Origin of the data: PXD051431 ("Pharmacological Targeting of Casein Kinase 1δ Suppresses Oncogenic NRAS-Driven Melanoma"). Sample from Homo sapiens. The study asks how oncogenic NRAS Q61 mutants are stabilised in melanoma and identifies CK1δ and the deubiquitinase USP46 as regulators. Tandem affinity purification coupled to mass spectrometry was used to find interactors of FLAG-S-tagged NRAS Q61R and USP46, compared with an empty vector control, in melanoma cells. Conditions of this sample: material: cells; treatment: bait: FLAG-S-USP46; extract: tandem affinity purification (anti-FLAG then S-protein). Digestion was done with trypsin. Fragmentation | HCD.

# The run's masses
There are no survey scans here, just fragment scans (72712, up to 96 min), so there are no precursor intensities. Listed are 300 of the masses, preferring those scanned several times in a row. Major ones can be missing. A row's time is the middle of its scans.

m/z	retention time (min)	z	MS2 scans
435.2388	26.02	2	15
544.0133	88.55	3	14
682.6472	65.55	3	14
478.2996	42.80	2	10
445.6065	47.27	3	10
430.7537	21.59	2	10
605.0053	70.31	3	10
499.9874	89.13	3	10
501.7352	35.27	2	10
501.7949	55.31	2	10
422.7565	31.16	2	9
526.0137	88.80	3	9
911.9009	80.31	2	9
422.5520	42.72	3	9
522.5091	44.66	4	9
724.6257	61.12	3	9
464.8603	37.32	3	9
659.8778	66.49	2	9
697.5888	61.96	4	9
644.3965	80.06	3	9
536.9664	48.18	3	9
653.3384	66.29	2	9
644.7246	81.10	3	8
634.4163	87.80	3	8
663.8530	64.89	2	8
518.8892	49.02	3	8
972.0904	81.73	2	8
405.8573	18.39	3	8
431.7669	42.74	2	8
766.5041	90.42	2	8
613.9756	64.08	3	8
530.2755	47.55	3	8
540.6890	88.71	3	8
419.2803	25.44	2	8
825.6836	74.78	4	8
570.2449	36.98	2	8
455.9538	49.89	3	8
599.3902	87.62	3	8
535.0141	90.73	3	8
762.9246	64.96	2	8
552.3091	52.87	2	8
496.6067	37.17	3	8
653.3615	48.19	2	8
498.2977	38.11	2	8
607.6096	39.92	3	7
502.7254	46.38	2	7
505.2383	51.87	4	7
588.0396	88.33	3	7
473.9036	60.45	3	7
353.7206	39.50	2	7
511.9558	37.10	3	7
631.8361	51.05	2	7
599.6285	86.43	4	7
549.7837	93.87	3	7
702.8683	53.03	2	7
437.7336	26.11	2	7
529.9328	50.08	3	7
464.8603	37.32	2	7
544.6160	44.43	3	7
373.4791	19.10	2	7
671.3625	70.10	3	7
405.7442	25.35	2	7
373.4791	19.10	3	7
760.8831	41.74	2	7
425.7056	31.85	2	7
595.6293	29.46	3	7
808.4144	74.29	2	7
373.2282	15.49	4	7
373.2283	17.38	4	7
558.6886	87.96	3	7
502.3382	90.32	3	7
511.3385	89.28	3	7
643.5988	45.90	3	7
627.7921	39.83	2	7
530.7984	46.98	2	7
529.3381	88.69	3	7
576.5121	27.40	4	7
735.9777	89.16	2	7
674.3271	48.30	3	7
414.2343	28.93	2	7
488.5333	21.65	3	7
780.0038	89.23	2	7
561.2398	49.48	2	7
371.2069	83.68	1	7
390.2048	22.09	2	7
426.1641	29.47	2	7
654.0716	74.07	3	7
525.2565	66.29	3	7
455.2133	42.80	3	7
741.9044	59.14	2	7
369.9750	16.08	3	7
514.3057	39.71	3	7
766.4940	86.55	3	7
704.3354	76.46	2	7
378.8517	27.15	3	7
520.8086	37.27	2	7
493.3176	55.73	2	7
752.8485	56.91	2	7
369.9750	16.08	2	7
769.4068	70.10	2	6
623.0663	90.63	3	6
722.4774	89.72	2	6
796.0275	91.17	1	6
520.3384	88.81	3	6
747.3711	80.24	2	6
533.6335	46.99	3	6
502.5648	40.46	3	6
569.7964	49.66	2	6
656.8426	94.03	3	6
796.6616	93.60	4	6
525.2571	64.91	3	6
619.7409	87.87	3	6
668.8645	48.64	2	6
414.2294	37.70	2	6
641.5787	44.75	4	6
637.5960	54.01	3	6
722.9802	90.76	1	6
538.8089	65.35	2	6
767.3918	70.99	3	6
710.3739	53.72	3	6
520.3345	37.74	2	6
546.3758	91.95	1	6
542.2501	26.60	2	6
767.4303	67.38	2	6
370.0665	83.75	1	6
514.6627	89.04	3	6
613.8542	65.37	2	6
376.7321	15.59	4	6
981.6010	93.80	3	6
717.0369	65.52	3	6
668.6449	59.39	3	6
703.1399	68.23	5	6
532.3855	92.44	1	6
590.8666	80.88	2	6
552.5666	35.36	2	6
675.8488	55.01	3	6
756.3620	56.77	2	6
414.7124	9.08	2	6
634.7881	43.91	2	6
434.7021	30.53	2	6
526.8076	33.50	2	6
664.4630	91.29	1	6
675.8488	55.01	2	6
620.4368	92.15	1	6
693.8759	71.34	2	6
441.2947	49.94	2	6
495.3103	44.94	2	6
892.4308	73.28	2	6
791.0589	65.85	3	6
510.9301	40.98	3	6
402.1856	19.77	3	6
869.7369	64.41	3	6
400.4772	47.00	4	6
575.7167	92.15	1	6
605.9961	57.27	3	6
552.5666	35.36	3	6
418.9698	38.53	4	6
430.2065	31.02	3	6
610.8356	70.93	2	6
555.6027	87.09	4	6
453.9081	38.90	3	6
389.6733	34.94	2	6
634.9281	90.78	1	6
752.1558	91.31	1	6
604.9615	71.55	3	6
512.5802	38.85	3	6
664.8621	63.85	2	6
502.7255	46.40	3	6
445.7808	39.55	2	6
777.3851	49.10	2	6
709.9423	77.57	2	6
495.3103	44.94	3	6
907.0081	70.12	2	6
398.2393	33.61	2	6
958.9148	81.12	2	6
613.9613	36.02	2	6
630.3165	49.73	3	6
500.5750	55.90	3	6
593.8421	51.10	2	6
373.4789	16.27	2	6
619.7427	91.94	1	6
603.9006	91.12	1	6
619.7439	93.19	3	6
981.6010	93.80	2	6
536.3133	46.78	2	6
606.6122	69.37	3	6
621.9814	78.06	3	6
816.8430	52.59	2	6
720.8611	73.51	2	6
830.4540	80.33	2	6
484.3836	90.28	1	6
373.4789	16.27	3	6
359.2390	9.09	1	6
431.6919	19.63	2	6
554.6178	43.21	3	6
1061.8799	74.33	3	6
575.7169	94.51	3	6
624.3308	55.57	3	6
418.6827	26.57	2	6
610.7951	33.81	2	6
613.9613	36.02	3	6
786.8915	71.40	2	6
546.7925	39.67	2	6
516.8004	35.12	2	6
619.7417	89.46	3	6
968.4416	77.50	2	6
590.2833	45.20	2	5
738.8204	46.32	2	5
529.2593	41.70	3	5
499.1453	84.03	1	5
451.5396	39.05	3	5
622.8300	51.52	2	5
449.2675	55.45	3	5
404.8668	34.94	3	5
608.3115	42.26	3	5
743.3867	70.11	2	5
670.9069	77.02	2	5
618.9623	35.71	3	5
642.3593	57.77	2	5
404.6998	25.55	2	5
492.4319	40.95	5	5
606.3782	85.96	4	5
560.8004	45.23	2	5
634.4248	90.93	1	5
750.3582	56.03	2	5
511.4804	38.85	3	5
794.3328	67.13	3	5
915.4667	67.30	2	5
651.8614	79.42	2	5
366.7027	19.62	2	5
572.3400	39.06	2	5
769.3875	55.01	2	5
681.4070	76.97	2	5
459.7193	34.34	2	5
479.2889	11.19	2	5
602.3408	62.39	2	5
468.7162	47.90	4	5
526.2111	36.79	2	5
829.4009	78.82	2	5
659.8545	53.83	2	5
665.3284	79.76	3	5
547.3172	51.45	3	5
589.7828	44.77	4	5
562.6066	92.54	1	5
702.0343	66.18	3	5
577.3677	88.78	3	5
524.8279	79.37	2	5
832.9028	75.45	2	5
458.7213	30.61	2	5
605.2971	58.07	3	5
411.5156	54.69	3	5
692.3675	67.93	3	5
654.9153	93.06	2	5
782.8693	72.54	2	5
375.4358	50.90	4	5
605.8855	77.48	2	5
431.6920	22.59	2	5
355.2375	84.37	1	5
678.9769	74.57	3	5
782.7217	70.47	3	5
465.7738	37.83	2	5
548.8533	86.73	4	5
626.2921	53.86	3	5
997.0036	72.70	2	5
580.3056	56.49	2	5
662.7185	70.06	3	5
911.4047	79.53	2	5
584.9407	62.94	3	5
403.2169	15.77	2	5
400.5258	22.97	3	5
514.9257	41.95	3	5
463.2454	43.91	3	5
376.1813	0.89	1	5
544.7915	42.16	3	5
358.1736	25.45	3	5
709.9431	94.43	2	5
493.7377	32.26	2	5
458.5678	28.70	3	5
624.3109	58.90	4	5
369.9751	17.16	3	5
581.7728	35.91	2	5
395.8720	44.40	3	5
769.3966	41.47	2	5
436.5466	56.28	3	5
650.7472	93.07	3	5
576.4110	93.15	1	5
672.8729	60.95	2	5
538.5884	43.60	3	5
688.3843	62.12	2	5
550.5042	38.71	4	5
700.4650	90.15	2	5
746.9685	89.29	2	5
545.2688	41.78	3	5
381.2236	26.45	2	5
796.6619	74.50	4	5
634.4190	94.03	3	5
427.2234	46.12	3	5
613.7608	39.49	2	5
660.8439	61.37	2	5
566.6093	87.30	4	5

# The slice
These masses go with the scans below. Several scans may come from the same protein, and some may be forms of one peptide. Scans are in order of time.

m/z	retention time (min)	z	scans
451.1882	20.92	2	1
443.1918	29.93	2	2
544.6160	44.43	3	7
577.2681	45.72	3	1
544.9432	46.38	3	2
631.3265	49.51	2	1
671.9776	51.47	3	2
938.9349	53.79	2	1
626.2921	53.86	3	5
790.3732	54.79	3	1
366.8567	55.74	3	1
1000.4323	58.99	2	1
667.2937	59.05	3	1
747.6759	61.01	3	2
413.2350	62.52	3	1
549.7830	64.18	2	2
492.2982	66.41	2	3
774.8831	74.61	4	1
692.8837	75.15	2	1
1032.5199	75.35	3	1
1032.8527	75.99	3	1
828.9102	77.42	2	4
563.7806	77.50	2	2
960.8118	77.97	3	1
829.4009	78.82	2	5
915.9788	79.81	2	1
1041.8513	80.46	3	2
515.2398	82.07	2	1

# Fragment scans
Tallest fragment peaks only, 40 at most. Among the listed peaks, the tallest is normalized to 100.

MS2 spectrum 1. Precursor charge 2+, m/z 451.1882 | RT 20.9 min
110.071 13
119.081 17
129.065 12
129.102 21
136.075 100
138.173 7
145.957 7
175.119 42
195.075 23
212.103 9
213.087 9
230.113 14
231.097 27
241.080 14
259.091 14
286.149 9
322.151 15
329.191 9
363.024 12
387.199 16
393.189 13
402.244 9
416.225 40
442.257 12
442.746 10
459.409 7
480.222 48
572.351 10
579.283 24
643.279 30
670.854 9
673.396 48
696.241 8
Putative IDs:
1) EEYSAM(ox)R [confident]
Protein: GTPase NRas (NRAS, P01111) (or a close relative)
Identified fragments: 136.075: imm. Y, 175.119: y1, 231.097: a2, 241.080: b2-H2O, 259.091: b2, 322.151: y2, 329.191: y3-CH4SO, 393.189: y3, 416.225: y4-CH4SO, 480.222: y4, 579.283: y5-CH4SO, 643.279: y5

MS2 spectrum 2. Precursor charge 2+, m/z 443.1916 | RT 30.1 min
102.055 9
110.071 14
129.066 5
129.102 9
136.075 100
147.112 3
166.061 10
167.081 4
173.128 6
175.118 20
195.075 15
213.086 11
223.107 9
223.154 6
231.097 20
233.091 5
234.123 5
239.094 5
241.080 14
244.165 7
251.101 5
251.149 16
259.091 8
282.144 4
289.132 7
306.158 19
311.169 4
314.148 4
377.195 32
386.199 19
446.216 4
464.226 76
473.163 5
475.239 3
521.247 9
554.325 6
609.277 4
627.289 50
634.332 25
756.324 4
Against scan 1, the neutral mass is about 15.99 Da lighter. Shared peaks include scan 1's b2 and y1. Moved by the same mass: that scan's y2 to 306.158, y3 to 377.195, y4 to 464.226, y5 to 627.289.
Putative IDs:
1) EEYSAMR [confident]
Protein: GTPase NRas (NRAS, P01111) (or a close relative)
Identified fragments: 102.055: a1, 136.075: imm. Y, 175.118: y1, 223.107: internal-YS-CO, 231.097: a2, 233.091: internal-YS-H2O, 241.080: b2-H2O, 251.101: internal-YS, 259.091: b2, 289.132: y2-NH3, 306.158: y2, 314.148: y5++, 377.195: y3, 446.216: y4-H2O, 464.226: y4, 609.277: y5-H2O, 627.289: y5, 756.324: y6

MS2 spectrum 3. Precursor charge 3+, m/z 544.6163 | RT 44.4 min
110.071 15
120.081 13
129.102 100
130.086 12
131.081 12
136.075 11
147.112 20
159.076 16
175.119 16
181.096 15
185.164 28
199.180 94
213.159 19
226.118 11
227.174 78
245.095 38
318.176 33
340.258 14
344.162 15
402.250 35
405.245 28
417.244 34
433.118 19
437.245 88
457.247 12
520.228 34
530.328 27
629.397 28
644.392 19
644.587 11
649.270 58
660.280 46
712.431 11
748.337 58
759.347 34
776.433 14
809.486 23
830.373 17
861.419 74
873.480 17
Putative IDs:
1) VKDSDDVPM(ox)VLVGNK [confident]
Protein: GTPase NRas (NRAS, P01111) (or a close relative)
Identified fragments: 129.102: y1-H2O, 130.086: y1-NH3, 131.081: y2++, 147.112: y1, 318.176: y3, 344.162: internal-VPM(ox), 405.245: y8-CH4SO++, 417.244: y4, 433.118: internal-DSDD, 437.245: y8++, 457.247: internal-PM(ox)VL, 530.328: y5, 629.397: y6, 660.280: b6, 712.431: y7-CH4SO, 759.347: b7, 776.433: y7, 809.486: y8-CH4SO, 873.480: y8
Probably co-isolated: LIIVEGC(cam)QR (2+, m/z 544.30): 175.119: y1, 227.174: b2, 340.258: b3, 520.228: y4, 649.270: y5, 748.337: y6, 861.419: y7

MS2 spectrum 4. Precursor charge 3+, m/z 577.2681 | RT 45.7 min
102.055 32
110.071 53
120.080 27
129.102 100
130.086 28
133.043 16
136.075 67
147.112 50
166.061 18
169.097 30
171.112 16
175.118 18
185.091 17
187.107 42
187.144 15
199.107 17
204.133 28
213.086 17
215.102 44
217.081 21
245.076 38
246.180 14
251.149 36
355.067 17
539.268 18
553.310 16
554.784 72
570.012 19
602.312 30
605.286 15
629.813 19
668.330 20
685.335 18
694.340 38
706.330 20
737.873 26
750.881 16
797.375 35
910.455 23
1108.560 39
Putative IDs:
1) VDEYDPTIEDSYRK [confident]
Protein: GTPase NRas (NRAS, P01111) (or a close relative)
Identified fragments: 102.055: imm. E, 129.102: y1-H2O, 130.086: y1-NH3, 136.075: imm. Y, 147.112: y1, 187.107: a2, 215.102: b2, 553.310: y4, 554.784: y9++, 668.330: y5, 797.375: y6, 910.455: y7, 1108.560: y9

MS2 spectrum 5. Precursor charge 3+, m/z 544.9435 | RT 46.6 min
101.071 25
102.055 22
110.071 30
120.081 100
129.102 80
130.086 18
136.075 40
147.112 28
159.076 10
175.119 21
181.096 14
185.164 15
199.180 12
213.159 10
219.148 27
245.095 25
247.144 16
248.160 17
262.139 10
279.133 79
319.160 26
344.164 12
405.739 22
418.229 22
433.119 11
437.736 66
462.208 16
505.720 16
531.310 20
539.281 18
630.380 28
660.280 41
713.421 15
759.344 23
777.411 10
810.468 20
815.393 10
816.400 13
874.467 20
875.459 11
Compared with scan 3, the neutral mass is about 0.98 Da heavier. Recurring here: that scan's b6, b7 and y1. Shifted by that mass: that scan's y3 to 319.160, y4 to 418.229, y5 to 531.310, y6 to 630.380, y7 to 777.411.
Putative IDs:
1) VKDSDDVPM(ox)VLVGN(deam)K [confident]
Protein: GTPase NRas (NRAS, P01111) (or a close relative)
Identified fragments: 129.102: y1-H2O, 130.086: y1-NH3, 147.112: y1, 262.139: y2, 319.160: y3, 344.164: internal-VPM(ox), 405.739: y8-CH4SO++, 418.229: y4, 433.119: internal-DSDD, 437.736: y8++, 531.310: y5, 630.380: y6, 660.280: b6, 713.421: y7-CH4SO, 759.344: b7, 777.411: y7, 810.468: y8-CH4SO, 874.467: y8

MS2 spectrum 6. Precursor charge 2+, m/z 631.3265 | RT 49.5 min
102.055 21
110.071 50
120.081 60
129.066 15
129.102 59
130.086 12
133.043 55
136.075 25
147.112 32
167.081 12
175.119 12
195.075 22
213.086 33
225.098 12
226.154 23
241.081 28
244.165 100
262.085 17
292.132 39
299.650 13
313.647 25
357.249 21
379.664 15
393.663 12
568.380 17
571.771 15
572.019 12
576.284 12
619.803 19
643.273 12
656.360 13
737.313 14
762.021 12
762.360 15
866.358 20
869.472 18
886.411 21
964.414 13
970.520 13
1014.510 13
Putative IDs:
1) KQVVIDGETC(cam)L [leaning]
Protein: GTPase NRas (NRAS, P01111) (or a close relative), if the peptide is right
Identified fragments: 102.055: imm. E, 133.043: imm. C(cam), 292.132: y2, 568.380: b5, 869.472: b8, 970.520: b9

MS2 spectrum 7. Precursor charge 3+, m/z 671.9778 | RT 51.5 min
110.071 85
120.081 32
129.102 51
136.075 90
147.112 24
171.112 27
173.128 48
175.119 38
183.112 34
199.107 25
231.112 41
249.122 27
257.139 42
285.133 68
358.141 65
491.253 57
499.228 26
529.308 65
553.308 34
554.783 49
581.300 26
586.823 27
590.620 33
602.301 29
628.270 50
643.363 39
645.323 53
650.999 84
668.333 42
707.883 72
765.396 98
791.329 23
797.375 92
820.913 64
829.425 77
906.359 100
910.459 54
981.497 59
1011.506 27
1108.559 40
Against scan 4, the neutral mass is about 284.13 Da heavier. The peaks in common include scan 4's y1, y4, y5, y6, y7, y9 and y9++. Moved by the same mass: scan 4's b2 to 499.228 (b4 here).
Putative IDs:
1) HFVDEYDPTIEDSYRK [confident]
Protein: GTPase NRas (NRAS, P01111) (or a close relative)
Identified fragments: 110.071: imm. H, 120.081: imm. F, 129.102: y1-H2O, 136.075: imm. Y, 147.112: y1, 171.112: internal-PT-CO, 199.107: internal-PT, 257.139: a2, 285.133: b2, 499.228: b4, 553.308: y4, 554.783: y9++, 628.270: b5, 668.333: y5, 791.329: b6, 797.375: y6, 906.359: b7, 910.459: y7, 1011.506: y8, 1108.559: y9

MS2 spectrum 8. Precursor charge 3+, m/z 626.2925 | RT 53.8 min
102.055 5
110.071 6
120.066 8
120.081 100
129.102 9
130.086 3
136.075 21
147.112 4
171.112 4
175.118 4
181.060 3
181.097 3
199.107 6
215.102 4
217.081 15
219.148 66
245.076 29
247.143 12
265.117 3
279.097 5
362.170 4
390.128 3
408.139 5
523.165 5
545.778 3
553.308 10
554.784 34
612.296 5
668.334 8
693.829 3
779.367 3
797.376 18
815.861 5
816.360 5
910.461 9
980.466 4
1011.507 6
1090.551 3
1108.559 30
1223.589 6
Relative to scan 7, the neutral mass is about 137.06 Da lighter. The peaks in common include that scan's y1, y4, y5, y6, y7, y8, y9 and y9++. Moved by the same mass: scan 7's b4 to 362.170 (b3 here).
Putative IDs:
1) FVDEYDPTIEDSYRK [confident]
Protein: GTPase NRas (NRAS, P01111) (or a close relative)
Identified fragments: 102.055: imm. E, 120.081: imm. F, 129.102: y1-H2O, 130.086: y1-NH3, 136.075: imm. Y, 147.112: y1, 171.112: internal-PT-CO, 181.097: internal-PT-H2O, 199.107: internal-PT, 215.102: internal-VD, 217.081: internal-DE-CO, 219.148: a2, 245.076: internal-DE, 247.143: b2, 279.097: internal-YD, 362.170: b3, 390.128: internal-DEY-H2O, 408.139: internal-DEY, 523.165: internal-DEYD, 545.778: y9-H2O++, 553.308: y4, 554.784: y9++, 612.296: y10++, 668.334: y5, 693.829: y11++, 779.367: y6-H2O, 797.376: y6, 815.861: y13++, 816.360: y13++ isotope, 910.461: y7, 1011.507: y8, 1090.551: y9-H2O, 1108.559: y9, 1223.589: y10

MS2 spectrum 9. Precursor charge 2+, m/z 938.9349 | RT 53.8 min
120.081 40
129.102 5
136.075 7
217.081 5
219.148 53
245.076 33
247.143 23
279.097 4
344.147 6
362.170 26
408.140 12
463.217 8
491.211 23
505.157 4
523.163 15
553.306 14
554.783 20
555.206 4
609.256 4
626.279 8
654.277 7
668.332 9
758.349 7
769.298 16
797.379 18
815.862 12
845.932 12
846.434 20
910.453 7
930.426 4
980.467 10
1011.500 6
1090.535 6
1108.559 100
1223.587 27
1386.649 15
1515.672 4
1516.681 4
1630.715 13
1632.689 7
The same neutral mass as scan 8, in a different charge state and at about the same time. Shared peaks include scan 8's y5, y6, y7, y8, y9, y9++, y10 and y13++.
Putative IDs:
1) FVDEYDPTIEDSYRK [confident]
Protein: GTPase NRas (NRAS, P01111) (or a close relative)
Identified fragments: 120.081: imm. F, 129.102: y1-H2O, 136.075: imm. Y, 217.081: internal-DE-CO, 219.148: a2, 245.076: internal-DE, 247.143: b2, 279.097: internal-YD, 362.170: b3, 408.140: internal-DEY, 463.217: a4, 491.211: b4, 523.163: internal-DEYD, 553.306: y4, 554.783: y9++, 626.279: a5, 654.277: b5, 668.332: y5, 758.349: y12++, 769.298: b6, 797.379: y6, 815.862: y13++, 910.453: y7, 1011.500: y8, 1108.559: y9, 1223.587: y10, 1386.649: y11, 1630.715: y13

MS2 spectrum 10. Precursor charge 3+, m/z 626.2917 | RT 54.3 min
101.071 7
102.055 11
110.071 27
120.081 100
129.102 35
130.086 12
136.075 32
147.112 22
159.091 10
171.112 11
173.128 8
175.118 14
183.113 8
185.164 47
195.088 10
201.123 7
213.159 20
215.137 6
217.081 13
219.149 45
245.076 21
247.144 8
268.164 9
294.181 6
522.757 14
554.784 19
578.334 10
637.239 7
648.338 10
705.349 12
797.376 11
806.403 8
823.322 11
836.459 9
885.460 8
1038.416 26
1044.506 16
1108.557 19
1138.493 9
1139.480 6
Same neutral mass as scan 9, at another charge and at about the same time. The peaks in common include scan 9's b2, y6, y9 and y9++.
Putative IDs:
1) FVDEYDPTIEDSYRK [leaning]
Protein: GTPase NRas (NRAS, P01111) (or a close relative), if the peptide is right
Identified fragments: 102.055: imm. E, 120.081: imm. F, 129.102: y1-H2O, 130.086: y1-NH3, 136.075: imm. Y, 147.112: y1, 219.149: a2, 247.144: b2, 554.784: y9++, 797.376: y6, 1108.557: y9

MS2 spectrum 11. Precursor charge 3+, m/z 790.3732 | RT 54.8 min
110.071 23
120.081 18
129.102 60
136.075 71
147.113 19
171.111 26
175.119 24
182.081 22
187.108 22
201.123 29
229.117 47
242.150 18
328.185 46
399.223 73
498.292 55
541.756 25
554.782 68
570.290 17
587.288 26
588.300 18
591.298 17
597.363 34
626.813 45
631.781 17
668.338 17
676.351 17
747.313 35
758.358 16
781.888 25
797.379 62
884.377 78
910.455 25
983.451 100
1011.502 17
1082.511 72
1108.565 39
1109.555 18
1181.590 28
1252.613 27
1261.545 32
Against scan 7, the neutral mass is about 355.19 Da heavier. Recurring here: that scan's y1, y5, y6, y7, y8, y9 and y9++. Shifted by that mass: scan 7's b5 to 983.451 (b8 here), b7 to 1261.545 (b10 here).
Putative IDs:
1) IQNHFVDEYDPTIEDSYRK [confident]
Protein: GTPase NRas (NRAS, P01111) (or a close relative)
Identified fragments: 110.071: imm. H, 120.081: imm. F, 129.102: y1-H2O, 136.075: imm. Y, 147.113: y1, 242.150: b2, 554.782: y9++, 668.338: y5, 758.358: y12++, 797.379: y6, 910.455: y7, 983.451: b8, 1011.502: y8, 1108.565: y9, 1261.545: b10

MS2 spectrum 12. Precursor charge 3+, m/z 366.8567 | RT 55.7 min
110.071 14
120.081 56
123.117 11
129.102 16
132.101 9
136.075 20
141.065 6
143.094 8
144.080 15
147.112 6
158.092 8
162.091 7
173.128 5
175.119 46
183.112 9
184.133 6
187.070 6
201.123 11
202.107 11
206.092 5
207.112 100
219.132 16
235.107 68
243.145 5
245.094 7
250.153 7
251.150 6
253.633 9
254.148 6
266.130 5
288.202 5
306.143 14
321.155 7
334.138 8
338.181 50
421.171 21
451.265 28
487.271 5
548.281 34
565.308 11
Putative IDs:
1) SFADINLYR [confident]
Protein: GTPase NRas (NRAS, P01111)
Identified fragments: 120.081: imm. F, 136.075: imm. Y, 158.092: y1-NH3, 175.119: y1, 187.070: internal-AD, 207.112: a2, 235.107: b2, 306.143: b3, 321.155: y2-NH3, 334.138: internal-FAD, 338.181: y2, 421.171: b4, 451.265: y3, 548.281: y4-NH3, 565.308: y4

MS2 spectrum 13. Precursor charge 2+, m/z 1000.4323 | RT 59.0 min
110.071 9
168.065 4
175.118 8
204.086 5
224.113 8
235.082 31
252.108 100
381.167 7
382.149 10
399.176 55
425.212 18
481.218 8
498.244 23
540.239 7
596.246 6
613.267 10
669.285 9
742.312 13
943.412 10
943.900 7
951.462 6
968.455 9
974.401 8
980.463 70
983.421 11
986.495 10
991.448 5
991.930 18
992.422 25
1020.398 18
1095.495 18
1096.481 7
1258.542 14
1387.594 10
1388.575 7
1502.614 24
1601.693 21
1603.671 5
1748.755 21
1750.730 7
Putative IDs:
1) NHFVDEYDPTIEDSYR [confident]
Protein: GTPase NRas (NRAS, P01111) (or a close relative)
Identified fragments: 110.071: imm. H, 175.118: y1, 224.113: a2, 235.082: b2-NH3, 252.108: b2, 381.167: b3-H2O, 382.149: b3-NH3, 399.176: b3, 425.212: y3, 481.218: b4-NH3, 498.244: b4, 540.239: y4, 596.246: b5-NH3, 613.267: b5, 669.285: y5, 742.312: b6, 943.412: y15++, 980.463: y8, 1020.398: b8, 1095.495: y9, 1258.542: y10, 1387.594: y11, 1502.614: y12, 1601.693: y13, 1748.755: y14

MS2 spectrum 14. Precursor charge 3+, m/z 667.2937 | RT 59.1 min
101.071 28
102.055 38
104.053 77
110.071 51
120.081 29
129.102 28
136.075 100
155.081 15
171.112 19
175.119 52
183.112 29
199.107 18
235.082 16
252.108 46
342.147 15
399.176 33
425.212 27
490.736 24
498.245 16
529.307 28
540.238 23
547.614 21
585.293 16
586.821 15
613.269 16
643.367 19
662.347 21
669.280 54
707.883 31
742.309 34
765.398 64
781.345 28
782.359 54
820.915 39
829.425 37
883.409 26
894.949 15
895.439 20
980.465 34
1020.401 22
Same neutral mass as scan 13, in a different charge state and at about the same time. Shared peaks include scan 13's b5, b6, b8, y1, y3, y4, y5 and y8.
Putative IDs:
1) NHFVDEYDPTIEDSYR [confident]
Protein: GTPase NRas (NRAS, P01111) (or a close relative)
Identified fragments: 102.055: imm. E, 110.071: imm. H, 120.081: imm. F, 136.075: imm. Y, 171.112: internal-PT-CO, 175.119: y1, 199.107: internal-PT, 235.082: b2-NH3, 252.108: b2, 399.176: b3, 425.212: y3, 490.736: y8++, 498.245: b4, 540.238: y4, 613.269: b5, 669.280: y5, 742.309: b6, 782.359: y6, 883.409: y7, 980.465: y8, 1020.401: b8

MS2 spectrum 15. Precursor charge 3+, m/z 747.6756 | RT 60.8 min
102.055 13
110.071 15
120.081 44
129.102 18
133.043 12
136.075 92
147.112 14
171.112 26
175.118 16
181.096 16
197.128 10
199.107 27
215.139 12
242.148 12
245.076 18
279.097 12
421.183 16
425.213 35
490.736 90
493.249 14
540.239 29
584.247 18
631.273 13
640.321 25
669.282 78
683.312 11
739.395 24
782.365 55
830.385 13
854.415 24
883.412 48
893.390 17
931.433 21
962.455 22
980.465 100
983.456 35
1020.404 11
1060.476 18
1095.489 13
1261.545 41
Relative to scan 11, this peptide measures about 128.09 Da lighter. The peaks in common include scan 11's b2, b8 and b10. Moved by the same mass: scan 11's y5 to 540.239 (y4 here), y6 to 669.282 (y5 here), y7 to 782.365 (y6 here), y8 to 883.412 (y7 here), y9 to 980.465 (y8 here).
Putative IDs:
1) IQNHFVDEYDPTIEDSYR [confident]
Protein: GTPase NRas (NRAS, P01111) (or a close relative)
Identified fragments: 102.055: imm. E, 110.071: imm. H, 120.081: imm. F, 136.075: imm. Y, 171.112: internal-PT-CO, 175.118: y1, 181.096: internal-PT-H2O, 197.128: internal-TI-H2O, 199.107: internal-PT, 215.139: internal-TI, 242.148: b2, 245.076: internal-DE, 279.097: internal-YD, 425.213: y3, 490.736: y8++, 493.249: b4, 540.239: y4, 631.273: b10++, 640.321: b5, 669.282: y5, 782.365: y6, 854.415: b7, 883.412: y7, 962.455: y8-H2O, 980.465: y8, 983.456: b8, 1095.489: y9, 1261.545: b10

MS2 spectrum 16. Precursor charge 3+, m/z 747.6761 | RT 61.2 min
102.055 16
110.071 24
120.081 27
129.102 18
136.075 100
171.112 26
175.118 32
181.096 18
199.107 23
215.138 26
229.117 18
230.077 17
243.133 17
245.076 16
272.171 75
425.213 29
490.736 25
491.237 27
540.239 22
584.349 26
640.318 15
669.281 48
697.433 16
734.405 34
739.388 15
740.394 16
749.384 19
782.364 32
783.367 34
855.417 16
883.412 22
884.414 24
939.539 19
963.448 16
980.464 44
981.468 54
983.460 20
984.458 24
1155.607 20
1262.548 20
The same precursor as scan 15 and at about the same time. Shared peaks include scan 15's y1, y3, y4, y5, y6, y7, y8 and y8++.
Putative IDs:
1) IQNHFVDEYDPTIEDSYR [confident]
Protein: GTPase NRas (NRAS, P01111) (or a close relative)
Identified fragments: 102.055: imm. E, 110.071: imm. H, 120.081: imm. F, 136.075: imm. Y, 171.112: internal-PT-CO, 175.118: y1, 181.096: internal-PT-H2O, 199.107: internal-PT, 215.138: internal-TI, 243.133: internal-IE, 245.076: internal-DE, 425.213: y3, 490.736: y8++, 491.237: y8++ isotope, 540.239: y4, 640.318: b5, 669.281: y5, 739.388: b6, 782.364: y6, 883.412: y7, 884.414: y7 isotope, 980.464: y8, 981.468: y8 isotope, 983.460: b8, 984.458: b8 isotope

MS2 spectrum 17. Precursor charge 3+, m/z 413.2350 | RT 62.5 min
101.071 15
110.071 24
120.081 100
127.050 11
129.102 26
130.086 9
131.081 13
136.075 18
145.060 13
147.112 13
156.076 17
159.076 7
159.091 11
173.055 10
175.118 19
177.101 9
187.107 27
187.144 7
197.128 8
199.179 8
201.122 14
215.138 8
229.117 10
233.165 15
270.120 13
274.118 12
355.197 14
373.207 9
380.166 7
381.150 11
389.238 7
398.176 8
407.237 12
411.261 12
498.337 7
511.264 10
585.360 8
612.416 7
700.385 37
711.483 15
Putative IDs:
1) SALTIQLIQNH [confident]
Protein: GTPase NRas (NRAS, P01111) (or a close relative)
Identified fragments: 101.071: imm. Q, 110.071: imm. H, 127.050: y2-NH3++, 131.081: a2, 156.076: y1, 159.076: b2, 270.120: y2, 355.197: b4-H2O, 373.207: b4, 380.166: y3-H2O, 381.150: y3-NH3, 398.176: y3, 511.264: y4

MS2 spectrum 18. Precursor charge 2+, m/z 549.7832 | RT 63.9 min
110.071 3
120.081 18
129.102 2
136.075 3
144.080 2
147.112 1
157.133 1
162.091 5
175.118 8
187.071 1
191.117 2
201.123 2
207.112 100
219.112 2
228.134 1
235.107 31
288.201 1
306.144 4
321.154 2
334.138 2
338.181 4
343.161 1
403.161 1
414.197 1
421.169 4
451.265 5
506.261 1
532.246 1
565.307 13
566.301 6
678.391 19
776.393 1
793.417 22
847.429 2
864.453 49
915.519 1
The same neutral mass as scan 12, in a different charge state, but 8 min later. Recurring here: scan 12's b2, b3, b4, y1, y2, y3 and y4.
Putative IDs:
1) SFADINLYR [confident]
Protein: GTPase NRas (NRAS, P01111)
Identified fragments: 120.081: imm. F, 136.075: imm. Y, 175.118: y1, 187.071: internal-AD, 191.117: internal-FA-CO, 207.112: a2, 219.112: internal-FA, 228.134: internal-IN, 235.107: b2, 306.144: b3, 321.154: y2-NH3, 334.138: internal-FAD, 338.181: y2, 343.161: internal-DIN, 403.161: b4-H2O, 414.197: internal-ADIN, 421.169: b4, 451.265: y3, 506.261: y8++, 565.307: y4, 678.391: y5, 776.393: y6-NH3, 793.417: y6, 847.429: y7-NH3, 864.453: y7

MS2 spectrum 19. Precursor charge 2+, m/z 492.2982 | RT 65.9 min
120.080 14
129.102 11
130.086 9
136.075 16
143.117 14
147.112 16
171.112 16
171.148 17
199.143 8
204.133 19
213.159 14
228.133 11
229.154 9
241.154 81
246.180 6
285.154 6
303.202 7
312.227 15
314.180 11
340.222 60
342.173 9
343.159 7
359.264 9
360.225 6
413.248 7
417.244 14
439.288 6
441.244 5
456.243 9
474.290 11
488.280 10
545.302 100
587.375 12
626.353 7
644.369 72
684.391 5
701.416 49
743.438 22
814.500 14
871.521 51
Putative IDs:
1) (fo)-LVVVGAGGVGK [fairly confident]
Protein: GTPase NRas (NRAS, P01111) (or a close relative)
Identified fragments: 129.102: y1-H2O, 130.086: y1-NH3, 147.112: y1, 171.148: internal-VV-CO, 199.143: internal-VV, 204.133: y2, 213.159: a2, 228.133: internal-VGA, 241.154: b2, 285.154: internal-VGAG, 303.202: y3, 312.227: a3, 340.222: b3, 360.225: y4, 417.244: y5, 439.288: b4, 488.280: y6, 545.302: y7, 644.369: y8, 743.438: y9

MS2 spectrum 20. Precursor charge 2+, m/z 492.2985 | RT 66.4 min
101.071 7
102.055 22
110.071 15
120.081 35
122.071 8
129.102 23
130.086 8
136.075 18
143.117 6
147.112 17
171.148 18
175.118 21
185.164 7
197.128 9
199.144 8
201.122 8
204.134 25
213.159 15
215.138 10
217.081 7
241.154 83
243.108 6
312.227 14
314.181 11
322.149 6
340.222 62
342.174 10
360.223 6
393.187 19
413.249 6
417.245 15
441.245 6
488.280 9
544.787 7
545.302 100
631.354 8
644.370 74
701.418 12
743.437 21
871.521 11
The same precursor as scan 19. Recurring here: scan 19's y1, y2, y4, y5, y6, y7, y8 and y9.
Putative IDs:
1) (fo)-LVVVGAGGVGK [fairly confident]
Protein: GTPase NRas (NRAS, P01111) (or a close relative)
Identified fragments: 129.102: y1-H2O, 130.086: y1-NH3, 147.112: y1, 171.148: internal-VV-CO, 199.144: internal-VV, 204.134: y2, 213.159: a2, 241.154: b2, 243.108: internal-GAGG, 312.227: a3, 340.222: b3, 360.223: y4, 417.245: y5, 488.280: y6, 545.302: y7, 644.370: y8, 743.437: y9

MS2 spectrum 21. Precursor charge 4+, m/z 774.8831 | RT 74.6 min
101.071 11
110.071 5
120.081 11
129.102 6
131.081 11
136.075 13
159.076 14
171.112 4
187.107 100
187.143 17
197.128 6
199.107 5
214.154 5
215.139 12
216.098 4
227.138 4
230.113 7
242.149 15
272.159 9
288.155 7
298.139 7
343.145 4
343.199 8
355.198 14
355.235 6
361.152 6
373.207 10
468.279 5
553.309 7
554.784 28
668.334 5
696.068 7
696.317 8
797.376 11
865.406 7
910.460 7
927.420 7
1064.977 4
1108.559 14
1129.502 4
Against scan 11, the neutral mass is about 727.41 Da heavier. Shared peaks include that scan's y5, y6, y7, y9 and y9++.
Putative IDs:
1) SALTIQLIQN(deam)HFVDEYDPTIEDSYRK [leaning]
2) SALTIQLIQ(deam)NHFVDEYDPTIEDSYRK [doubtful]
3) SALTIQ(deam)LIQNHFVDEYDPTIEDSYRK [doubtful]
Positional isomers that this scan does not fully resolve.
Protein: GTPase NRas (NRAS, P01111) (or a close relative)
Identified fragments (best match): 101.071: imm. Q, 110.071: imm. H, 120.081: imm. F, 129.102: y1-H2O, 131.081: a2, 136.075: imm. Y, 159.076: b2, 171.112: internal-PT-CO, 187.143: internal-LT-CO, 197.128: internal-LT-H2O, 199.107: internal-PT, 214.154: internal-IQ-CO, 215.139: internal-LT, 242.149: internal-IQ, 272.159: b3, 343.199: internal-TIQ, 355.198: b4-H2O, 355.235: internal-IQL, 373.207: b4, 468.279: b5-H2O, 553.309: y4, 554.784: y9++, 668.334: y5, 797.376: y6, 910.460: y7, 1064.977: y17++, 1108.559: y9

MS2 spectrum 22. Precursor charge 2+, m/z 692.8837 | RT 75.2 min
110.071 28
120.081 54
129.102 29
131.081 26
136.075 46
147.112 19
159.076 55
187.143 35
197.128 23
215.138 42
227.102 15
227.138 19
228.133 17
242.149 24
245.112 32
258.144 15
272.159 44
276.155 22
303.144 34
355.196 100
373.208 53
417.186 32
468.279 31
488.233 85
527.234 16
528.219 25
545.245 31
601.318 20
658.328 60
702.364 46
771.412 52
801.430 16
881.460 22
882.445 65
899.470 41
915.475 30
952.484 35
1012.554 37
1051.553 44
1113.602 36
Against scan 17, the neutral mass is about 147.07 Da heavier. The peaks in common include that scan's b2 and b4. Moved by the same mass: that scan's y1 to 303.144 (y2 here), y2 to 417.186 (y3 here), y3 to 545.245 (y4 here), y4 to 658.328 (y5 here).
Putative IDs:
1) SALTIQLIQNHF [confident]
Protein: GTPase NRas (NRAS, P01111) (or a close relative)
Identified fragments: 110.071: imm. H, 120.081: imm. F, 131.081: a2, 159.076: b2, 187.143: internal-LT-CO, 197.128: internal-LT-H2O, 215.138: internal-LT, 242.149: internal-IQ, 272.159: b3, 303.144: y2, 355.196: b4-H2O, 373.208: b4, 417.186: y3, 468.279: b5-H2O, 527.234: y4-H2O, 528.219: y4-NH3, 545.245: y4, 658.328: y5, 771.412: y6, 882.445: y7-NH3, 899.470: y7, 1012.554: y8, 1113.602: y9

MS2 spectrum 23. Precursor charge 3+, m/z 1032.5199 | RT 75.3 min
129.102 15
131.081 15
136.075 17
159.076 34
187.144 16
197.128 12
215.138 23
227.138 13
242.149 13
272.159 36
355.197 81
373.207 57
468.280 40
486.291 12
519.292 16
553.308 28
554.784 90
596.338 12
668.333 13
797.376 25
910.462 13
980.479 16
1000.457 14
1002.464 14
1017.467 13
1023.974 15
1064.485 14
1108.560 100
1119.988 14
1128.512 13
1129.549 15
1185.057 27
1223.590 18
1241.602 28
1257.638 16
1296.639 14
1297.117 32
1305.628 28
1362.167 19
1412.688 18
Against scan 11, the neutral mass is about 726.44 Da heavier. The peaks in common include scan 11's y5, y6, y7, y9 and y9++.
Putative IDs:
1) SALTIQLIQNHFVDEYDPTIEDSYRK [confident]
Protein: GTPase NRas (NRAS, P01111) (or a close relative)
Identified fragments: 129.102: y1-H2O, 131.081: a2, 136.075: imm. Y, 159.076: b2, 187.144: internal-LT-CO, 197.128: internal-LT-H2O, 215.138: internal-LT, 242.149: internal-IQ, 272.159: b3, 355.197: b4-H2O, 373.207: b4, 468.280: b5-H2O, 486.291: b5, 553.308: y4, 554.784: y9++, 596.338: b6-H2O, 668.333: y5, 797.376: y6, 910.462: y7, 1064.485: y17++, 1108.560: y9, 1119.988: y18-NH3++, 1128.512: y18++, 1185.057: y19++, 1223.590: y10, 1241.602: y20++, 1297.117: y21-NH3++, 1305.628: y21++, 1362.167: y22++, 1412.688: y23++

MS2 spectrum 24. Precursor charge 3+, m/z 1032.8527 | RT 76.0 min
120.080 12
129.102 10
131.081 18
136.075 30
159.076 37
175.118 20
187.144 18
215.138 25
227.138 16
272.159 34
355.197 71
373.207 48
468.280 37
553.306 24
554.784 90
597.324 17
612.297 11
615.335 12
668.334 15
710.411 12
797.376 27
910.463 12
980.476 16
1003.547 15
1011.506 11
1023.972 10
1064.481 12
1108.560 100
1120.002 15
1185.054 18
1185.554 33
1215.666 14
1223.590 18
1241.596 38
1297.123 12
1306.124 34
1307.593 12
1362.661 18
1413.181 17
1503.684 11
Against scan 23, the neutral mass is about 1.00 Da heavier. Recurring here: that scan's y6, y7, y9, y9++, y10, y17++, y19++ and y20++. Shifted by that mass, divided by the ion's charge: that scan's y21++ to 1306.124, y22++ to 1362.661, y23++ to 1413.181.
Putative IDs:
1) SALTIQ(deam)LIQNHFVDEYDPTIEDSYRK [fairly confident]
Protein: GTPase NRas (NRAS, P01111) (or a close relative)
Identified fragments: 120.080: imm. F, 129.102: y1-H2O, 131.081: a2, 136.075: imm. Y, 159.076: b2, 187.144: internal-LT-CO, 215.138: internal-LT, 272.159: b3, 355.197: b4-H2O, 373.207: b4, 468.280: b5-H2O, 553.306: y4, 554.784: y9++, 597.324: b6-H2O, 612.297: y10++, 615.335: b6, 668.334: y5, 710.411: b7-H2O, 797.376: y6, 910.463: y7, 1011.506: y8, 1064.481: y17++, 1108.560: y9, 1120.002: y18-NH3++, 1185.054: y19++, 1185.554: y19++ isotope, 1223.590: y10, 1241.596: y20++, 1306.124: y21++, 1362.661: y22++, 1413.181: y23++

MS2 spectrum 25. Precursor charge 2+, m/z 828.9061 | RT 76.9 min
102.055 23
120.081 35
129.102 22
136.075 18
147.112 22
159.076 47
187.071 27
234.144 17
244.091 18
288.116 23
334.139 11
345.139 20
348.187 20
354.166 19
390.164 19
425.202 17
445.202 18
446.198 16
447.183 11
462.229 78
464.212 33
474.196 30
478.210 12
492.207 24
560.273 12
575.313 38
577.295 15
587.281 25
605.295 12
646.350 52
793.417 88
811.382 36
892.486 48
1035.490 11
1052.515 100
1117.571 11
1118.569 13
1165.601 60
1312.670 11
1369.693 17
Putative IDs:
1) TGEGFLC(cam)VFAINNSK [confident]
Protein: GTPase NRas (NRAS, P01111)
Identified fragments: 102.055: imm. E, 120.081: imm. F, 129.102: y1-H2O, 147.112: y1, 159.076: b2, 187.071: internal-GE, 234.144: y2, 244.091: internal-GEG, 288.116: b3, 334.139: internal-EGF, 345.139: b4, 348.187: y3, 445.202: y4-NH3, 462.229: y4, 464.212: a5, 474.196: b5-H2O, 478.210: internal-GFLC(cam), 492.207: b5, 575.313: y5, 577.295: a6, 587.281: b6-H2O, 605.295: b6, 646.350: y6, 793.417: y7, 892.486: y8, 1035.490: y9-NH3, 1052.515: y9, 1165.601: y10, 1312.670: y11, 1369.693: y12

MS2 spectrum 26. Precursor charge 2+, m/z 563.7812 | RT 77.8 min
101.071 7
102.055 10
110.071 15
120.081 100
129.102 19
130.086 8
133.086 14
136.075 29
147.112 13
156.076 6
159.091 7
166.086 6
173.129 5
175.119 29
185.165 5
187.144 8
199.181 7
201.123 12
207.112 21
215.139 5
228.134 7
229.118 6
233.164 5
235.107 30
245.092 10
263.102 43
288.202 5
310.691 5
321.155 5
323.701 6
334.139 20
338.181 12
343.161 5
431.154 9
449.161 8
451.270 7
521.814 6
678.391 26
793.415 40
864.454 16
Compared with scan 18, this peptide measures about 28.00 Da heavier. The peaks in common include scan 18's y1, y2, y5, y6 and y7. Moved by the same mass: that scan's b2 to 263.102, b3 to 334.139, b4 to 449.161.
Putative IDs:
1) (fo)-SFADINLYR [fairly confident]
Protein: GTPase NRas (NRAS, P01111)
Identified fragments: 120.081: imm. F, 136.075: imm. Y, 175.119: y1, 201.123: internal-DI-CO, 228.134: internal-IN, 229.118: internal-DI, 235.107: a2, 245.092: b2-H2O, 263.102: b2, 321.155: y2-NH3, 334.139: b3, 338.181: y2, 343.161: internal-DIN, 431.154: b4-H2O, 449.161: b4, 678.391: y5, 793.415: y6, 864.454: y7

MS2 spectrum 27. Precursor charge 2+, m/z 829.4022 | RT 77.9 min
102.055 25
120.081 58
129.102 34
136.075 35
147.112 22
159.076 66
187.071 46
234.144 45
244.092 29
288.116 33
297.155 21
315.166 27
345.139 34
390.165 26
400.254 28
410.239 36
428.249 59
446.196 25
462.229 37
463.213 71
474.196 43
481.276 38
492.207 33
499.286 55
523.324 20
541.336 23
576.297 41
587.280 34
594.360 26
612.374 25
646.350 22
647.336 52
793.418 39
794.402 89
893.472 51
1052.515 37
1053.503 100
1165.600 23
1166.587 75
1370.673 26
Compared with scan 25, this peptide measures about 0.99 Da heavier. Shared peaks include that scan's b2, b3, b4, b5, y1 and y2. Shifted by that mass: that scan's y4 to 463.213, y5 to 576.297, y6 to 647.336, y7 to 794.402, y8 to 893.472.
Putative IDs:
1) TGEGFLC(cam)VFAINN(deam)SK [fairly confident]
2) TGEGFLC(cam)VFAIN(deam)NSK [doubtful]
Positional isomers that this scan does not fully resolve.
Protein: GTPase NRas (NRAS, P01111)
Identified fragments (best match): 102.055: imm. E, 120.081: imm. F, 129.102: y1-H2O, 147.112: y1, 159.076: b2, 187.071: internal-GE, 234.144: y2, 244.092: internal-GEG, 288.116: b3, 345.139: b4, 463.213: y4, 474.196: b5-H2O, 492.207: b5, 576.297: y5, 587.280: b6-H2O, 647.336: y6, 794.402: y7, 893.472: y8, 1053.503: y9, 1166.587: y10, 1370.673: y12

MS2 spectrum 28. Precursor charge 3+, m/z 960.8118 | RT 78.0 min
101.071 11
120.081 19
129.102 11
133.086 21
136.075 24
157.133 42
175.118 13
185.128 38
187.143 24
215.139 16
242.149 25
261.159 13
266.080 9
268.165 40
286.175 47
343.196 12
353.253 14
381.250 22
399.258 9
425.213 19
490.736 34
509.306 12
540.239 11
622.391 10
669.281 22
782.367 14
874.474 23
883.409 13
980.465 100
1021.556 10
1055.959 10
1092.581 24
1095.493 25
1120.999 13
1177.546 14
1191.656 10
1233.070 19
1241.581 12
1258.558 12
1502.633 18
Relative to scan 16, the neutral mass is about 639.41 Da heavier. Shared peaks include scan 16's y1, y3, y4, y5, y6, y7, y8 and y8++.
Putative IDs:
1) ALTIQLIQNHFVDEYDPTIEDSYR [confident]
Protein: GTPase NRas (NRAS, P01111) (or a close relative)
Identified fragments: 101.071: imm. Q, 120.081: imm. F, 136.075: imm. Y, 157.133: a2, 175.118: y1, 185.128: b2, 187.143: internal-LT-CO, 215.139: internal-LT, 242.149: internal-IQ, 268.165: b3-H2O, 286.175: b3, 343.196: internal-TIQ, 381.250: b4-H2O, 399.258: b4, 425.213: y3, 490.736: y8++, 509.306: b5-H2O, 540.239: y4, 622.391: b6-H2O, 669.281: y5, 782.367: y6, 883.409: y7, 980.465: y8, 1055.959: y17-NH3++, 1095.493: y9, 1120.999: y18++, 1177.546: y19++, 1233.070: y20-NH3++, 1241.581: y20++, 1258.558: y10, 1502.633: y12

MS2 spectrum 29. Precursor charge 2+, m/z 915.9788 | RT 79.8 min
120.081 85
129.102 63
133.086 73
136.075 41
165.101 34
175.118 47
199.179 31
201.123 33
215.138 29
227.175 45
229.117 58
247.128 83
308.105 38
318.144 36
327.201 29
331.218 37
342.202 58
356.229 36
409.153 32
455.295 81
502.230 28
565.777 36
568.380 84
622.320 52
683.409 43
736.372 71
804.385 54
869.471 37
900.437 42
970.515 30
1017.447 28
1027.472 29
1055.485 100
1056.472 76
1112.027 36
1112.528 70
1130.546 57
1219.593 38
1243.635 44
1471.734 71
Putative IDs:
1) KQVVIDGETC(cam)LLDILD [confident]
Protein: GTPase NRas (NRAS, P01111) (or a close relative)
Identified fragments: 199.179: internal-LL-CO, 227.175: internal-LL, 229.117: y2-H2O, 247.128: y2, 327.201: internal-QVV, 342.202: y3-H2O, 356.229: b3, 455.295: b4, 502.230: internal-C(cam)LLD, 565.777: b10++, 568.380: b5, 622.320: b11++, 683.409: b6, 736.372: b13++, 869.471: b8, 970.515: b9, 1112.528: b10-H2O, 1130.546: b10, 1243.635: b11, 1471.734: b13

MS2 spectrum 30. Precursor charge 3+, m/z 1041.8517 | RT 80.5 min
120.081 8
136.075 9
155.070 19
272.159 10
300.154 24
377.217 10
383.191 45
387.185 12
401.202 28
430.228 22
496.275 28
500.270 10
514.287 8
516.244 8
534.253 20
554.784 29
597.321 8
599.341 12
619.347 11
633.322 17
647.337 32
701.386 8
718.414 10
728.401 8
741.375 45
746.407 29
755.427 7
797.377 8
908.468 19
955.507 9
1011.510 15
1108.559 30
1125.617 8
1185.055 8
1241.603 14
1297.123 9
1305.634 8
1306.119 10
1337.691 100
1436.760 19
Putative IDs:
1) (fo)-SALTIQLIQNHFVDEYDPTIEDSYRK [doubtful]
Protein: GTPase NRas (NRAS, P01111) (or a close relative), if the peptide is right
Identified fragments: 120.081: imm. F, 136.075: imm. Y, 272.159: a3, 300.154: b3, 383.191: b4-H2O, 401.202: b4, 496.275: b5-H2O, 514.287: b5, 554.784: y9++, 755.427: b7, 797.377: y6, 1011.510: y8, 1108.559: y9, 1185.055: y19++, 1241.603: y20++, 1297.123: y21-NH3++, 1305.634: y21++

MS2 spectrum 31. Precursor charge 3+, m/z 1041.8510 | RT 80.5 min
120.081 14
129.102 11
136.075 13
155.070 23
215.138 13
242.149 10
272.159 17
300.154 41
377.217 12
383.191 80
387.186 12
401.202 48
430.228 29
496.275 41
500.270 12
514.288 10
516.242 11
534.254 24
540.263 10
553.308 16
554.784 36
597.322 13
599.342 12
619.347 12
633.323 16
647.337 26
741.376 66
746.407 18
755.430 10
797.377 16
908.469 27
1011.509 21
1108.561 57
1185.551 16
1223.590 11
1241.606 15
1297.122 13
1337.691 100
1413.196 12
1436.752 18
Putative IDs:
1) (fo)-SALTIQLIQNHFVDEYDPTIEDSYRK [tentative]
Protein: GTPase NRas (NRAS, P01111) (or a close relative), if the peptide is right
Identified fragments: 120.081: imm. F, 129.102: y1-H2O, 136.075: imm. Y, 215.138: internal-LT, 242.149: internal-IQ, 272.159: a3, 300.154: b3, 383.191: b4-H2O, 401.202: b4, 496.275: b5-H2O, 514.288: b5, 553.308: y4, 554.784: y9++, 755.430: b7, 797.377: y6, 1011.509: y8, 1108.561: y9, 1223.590: y10, 1241.606: y20++, 1297.122: y21-NH3++

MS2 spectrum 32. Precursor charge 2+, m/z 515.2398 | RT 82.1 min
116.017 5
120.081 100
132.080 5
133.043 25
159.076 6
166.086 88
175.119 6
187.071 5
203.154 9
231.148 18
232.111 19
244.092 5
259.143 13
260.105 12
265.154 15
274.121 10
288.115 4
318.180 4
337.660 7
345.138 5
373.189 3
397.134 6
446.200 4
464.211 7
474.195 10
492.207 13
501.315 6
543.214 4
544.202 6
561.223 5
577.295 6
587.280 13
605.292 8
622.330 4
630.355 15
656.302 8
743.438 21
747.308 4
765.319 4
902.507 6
Against scan 25, the neutral mass is about 627.33 Da lighter. The peaks in common include that scan's b2, b3, b4, b5 and b6. Moved by the same mass: scan 25's y7 to 166.086 (y1 here), y8 to 265.154 (y2 here).
Putative IDs:
1) TGEGFLC(cam)VF [confident]
Protein: GTPase NRas (NRAS, P01111) (or a close relative)
Identified fragments: 120.081: imm. F, 133.043: imm. C(cam), 159.076: b2, 166.086: y1, 187.071: internal-GE, 232.111: internal-C(cam)V-CO, 244.092: internal-GEG, 260.105: internal-C(cam)V, 265.154: y2, 274.121: internal-LC(cam), 288.115: b3, 318.180: internal-GFL, 345.138: b4, 373.189: internal-LC(cam)V, 464.211: a5, 474.195: b5-H2O, 492.207: b5, 577.295: a6, 587.280: b6-H2O, 605.292: b6, 747.308: b7-H2O, 765.319: b7

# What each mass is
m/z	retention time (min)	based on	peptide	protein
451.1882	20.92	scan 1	EEYSAM(ox)R	NRAS (or a close relative)
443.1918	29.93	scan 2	EEYSAMR	NRAS (or a close relative)
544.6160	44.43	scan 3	VKDSDDVPM(ox)VLVGNK	NRAS (or a close relative)
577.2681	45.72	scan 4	VDEYDPTIEDSYRK	NRAS (or a close relative)
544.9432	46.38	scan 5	VKDSDDVPM(ox)VLVGN(deam)K	NRAS (or a close relative)
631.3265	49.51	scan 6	KQVVIDGETC(cam)L (uncertain)	NRAS (or a close relative), if the peptide is right
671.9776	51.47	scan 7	HFVDEYDPTIEDSYRK	NRAS (or a close relative)
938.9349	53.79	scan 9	FVDEYDPTIEDSYRK	NRAS (or a close relative)
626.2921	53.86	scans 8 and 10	FVDEYDPTIEDSYRK	NRAS (or a close relative)
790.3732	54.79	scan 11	IQNHFVDEYDPTIEDSYRK	NRAS (or a close relative)
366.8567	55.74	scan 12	SFADINLYR	NRAS
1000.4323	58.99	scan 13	NHFVDEYDPTIEDSYR	NRAS (or a close relative)
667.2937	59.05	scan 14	NHFVDEYDPTIEDSYR	NRAS (or a close relative)
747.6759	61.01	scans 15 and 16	IQNHFVDEYDPTIEDSYR	NRAS (or a close relative)
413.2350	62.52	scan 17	SALTIQLIQNH	NRAS (or a close relative)
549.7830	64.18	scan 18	SFADINLYR	NRAS
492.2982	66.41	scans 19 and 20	(fo)-LVVVGAGGVGK	NRAS (or a close relative)
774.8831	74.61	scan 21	SALTIQLIQN(deam)HFVDEYDPTIEDSYRK (site uncertain)	NRAS (or a close relative)
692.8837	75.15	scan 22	SALTIQLIQNHF	NRAS (or a close relative)
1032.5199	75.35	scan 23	SALTIQLIQNHFVDEYDPTIEDSYRK	NRAS (or a close relative)
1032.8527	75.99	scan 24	SALTIQ(deam)LIQNHFVDEYDPTIEDSYRK	NRAS (or a close relative)
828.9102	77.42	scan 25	TGEGFLC(cam)VFAINNSK	NRAS
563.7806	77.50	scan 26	(fo)-SFADINLYR	NRAS
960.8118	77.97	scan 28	ALTIQLIQNHFVDEYDPTIEDSYR	NRAS (or a close relative)
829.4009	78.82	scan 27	TGEGFLC(cam)VFAINN(deam)SK (site uncertain)	NRAS
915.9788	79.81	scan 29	KQVVIDGETC(cam)LLDILD	NRAS (or a close relative)
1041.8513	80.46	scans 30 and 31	(fo)-SALTIQLIQNHFVDEYDPTIEDSYRK (only a guess)	NRAS (or a close relative), if the peptide is right
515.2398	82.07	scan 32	TGEGFLC(cam)VF	NRAS (or a close relative)

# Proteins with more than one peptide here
- Scans 1, 2, 3, 4, 5, 7, 8, 9, 11, 12, 13, 14, 15, 16, 17, 18, 19, 20, 21, 22, 23, 24, 25, 26, 27, 28, 29 and 32: 17 peptides of GTPase NRas (NRAS, P01111). These scans cover residues 6-57, 62-68, 74-97 and 103-117 of its 189 residues. 15 of the peptides could also come from a close relative. Scans 6, 10, 30 and 31 may belong here too.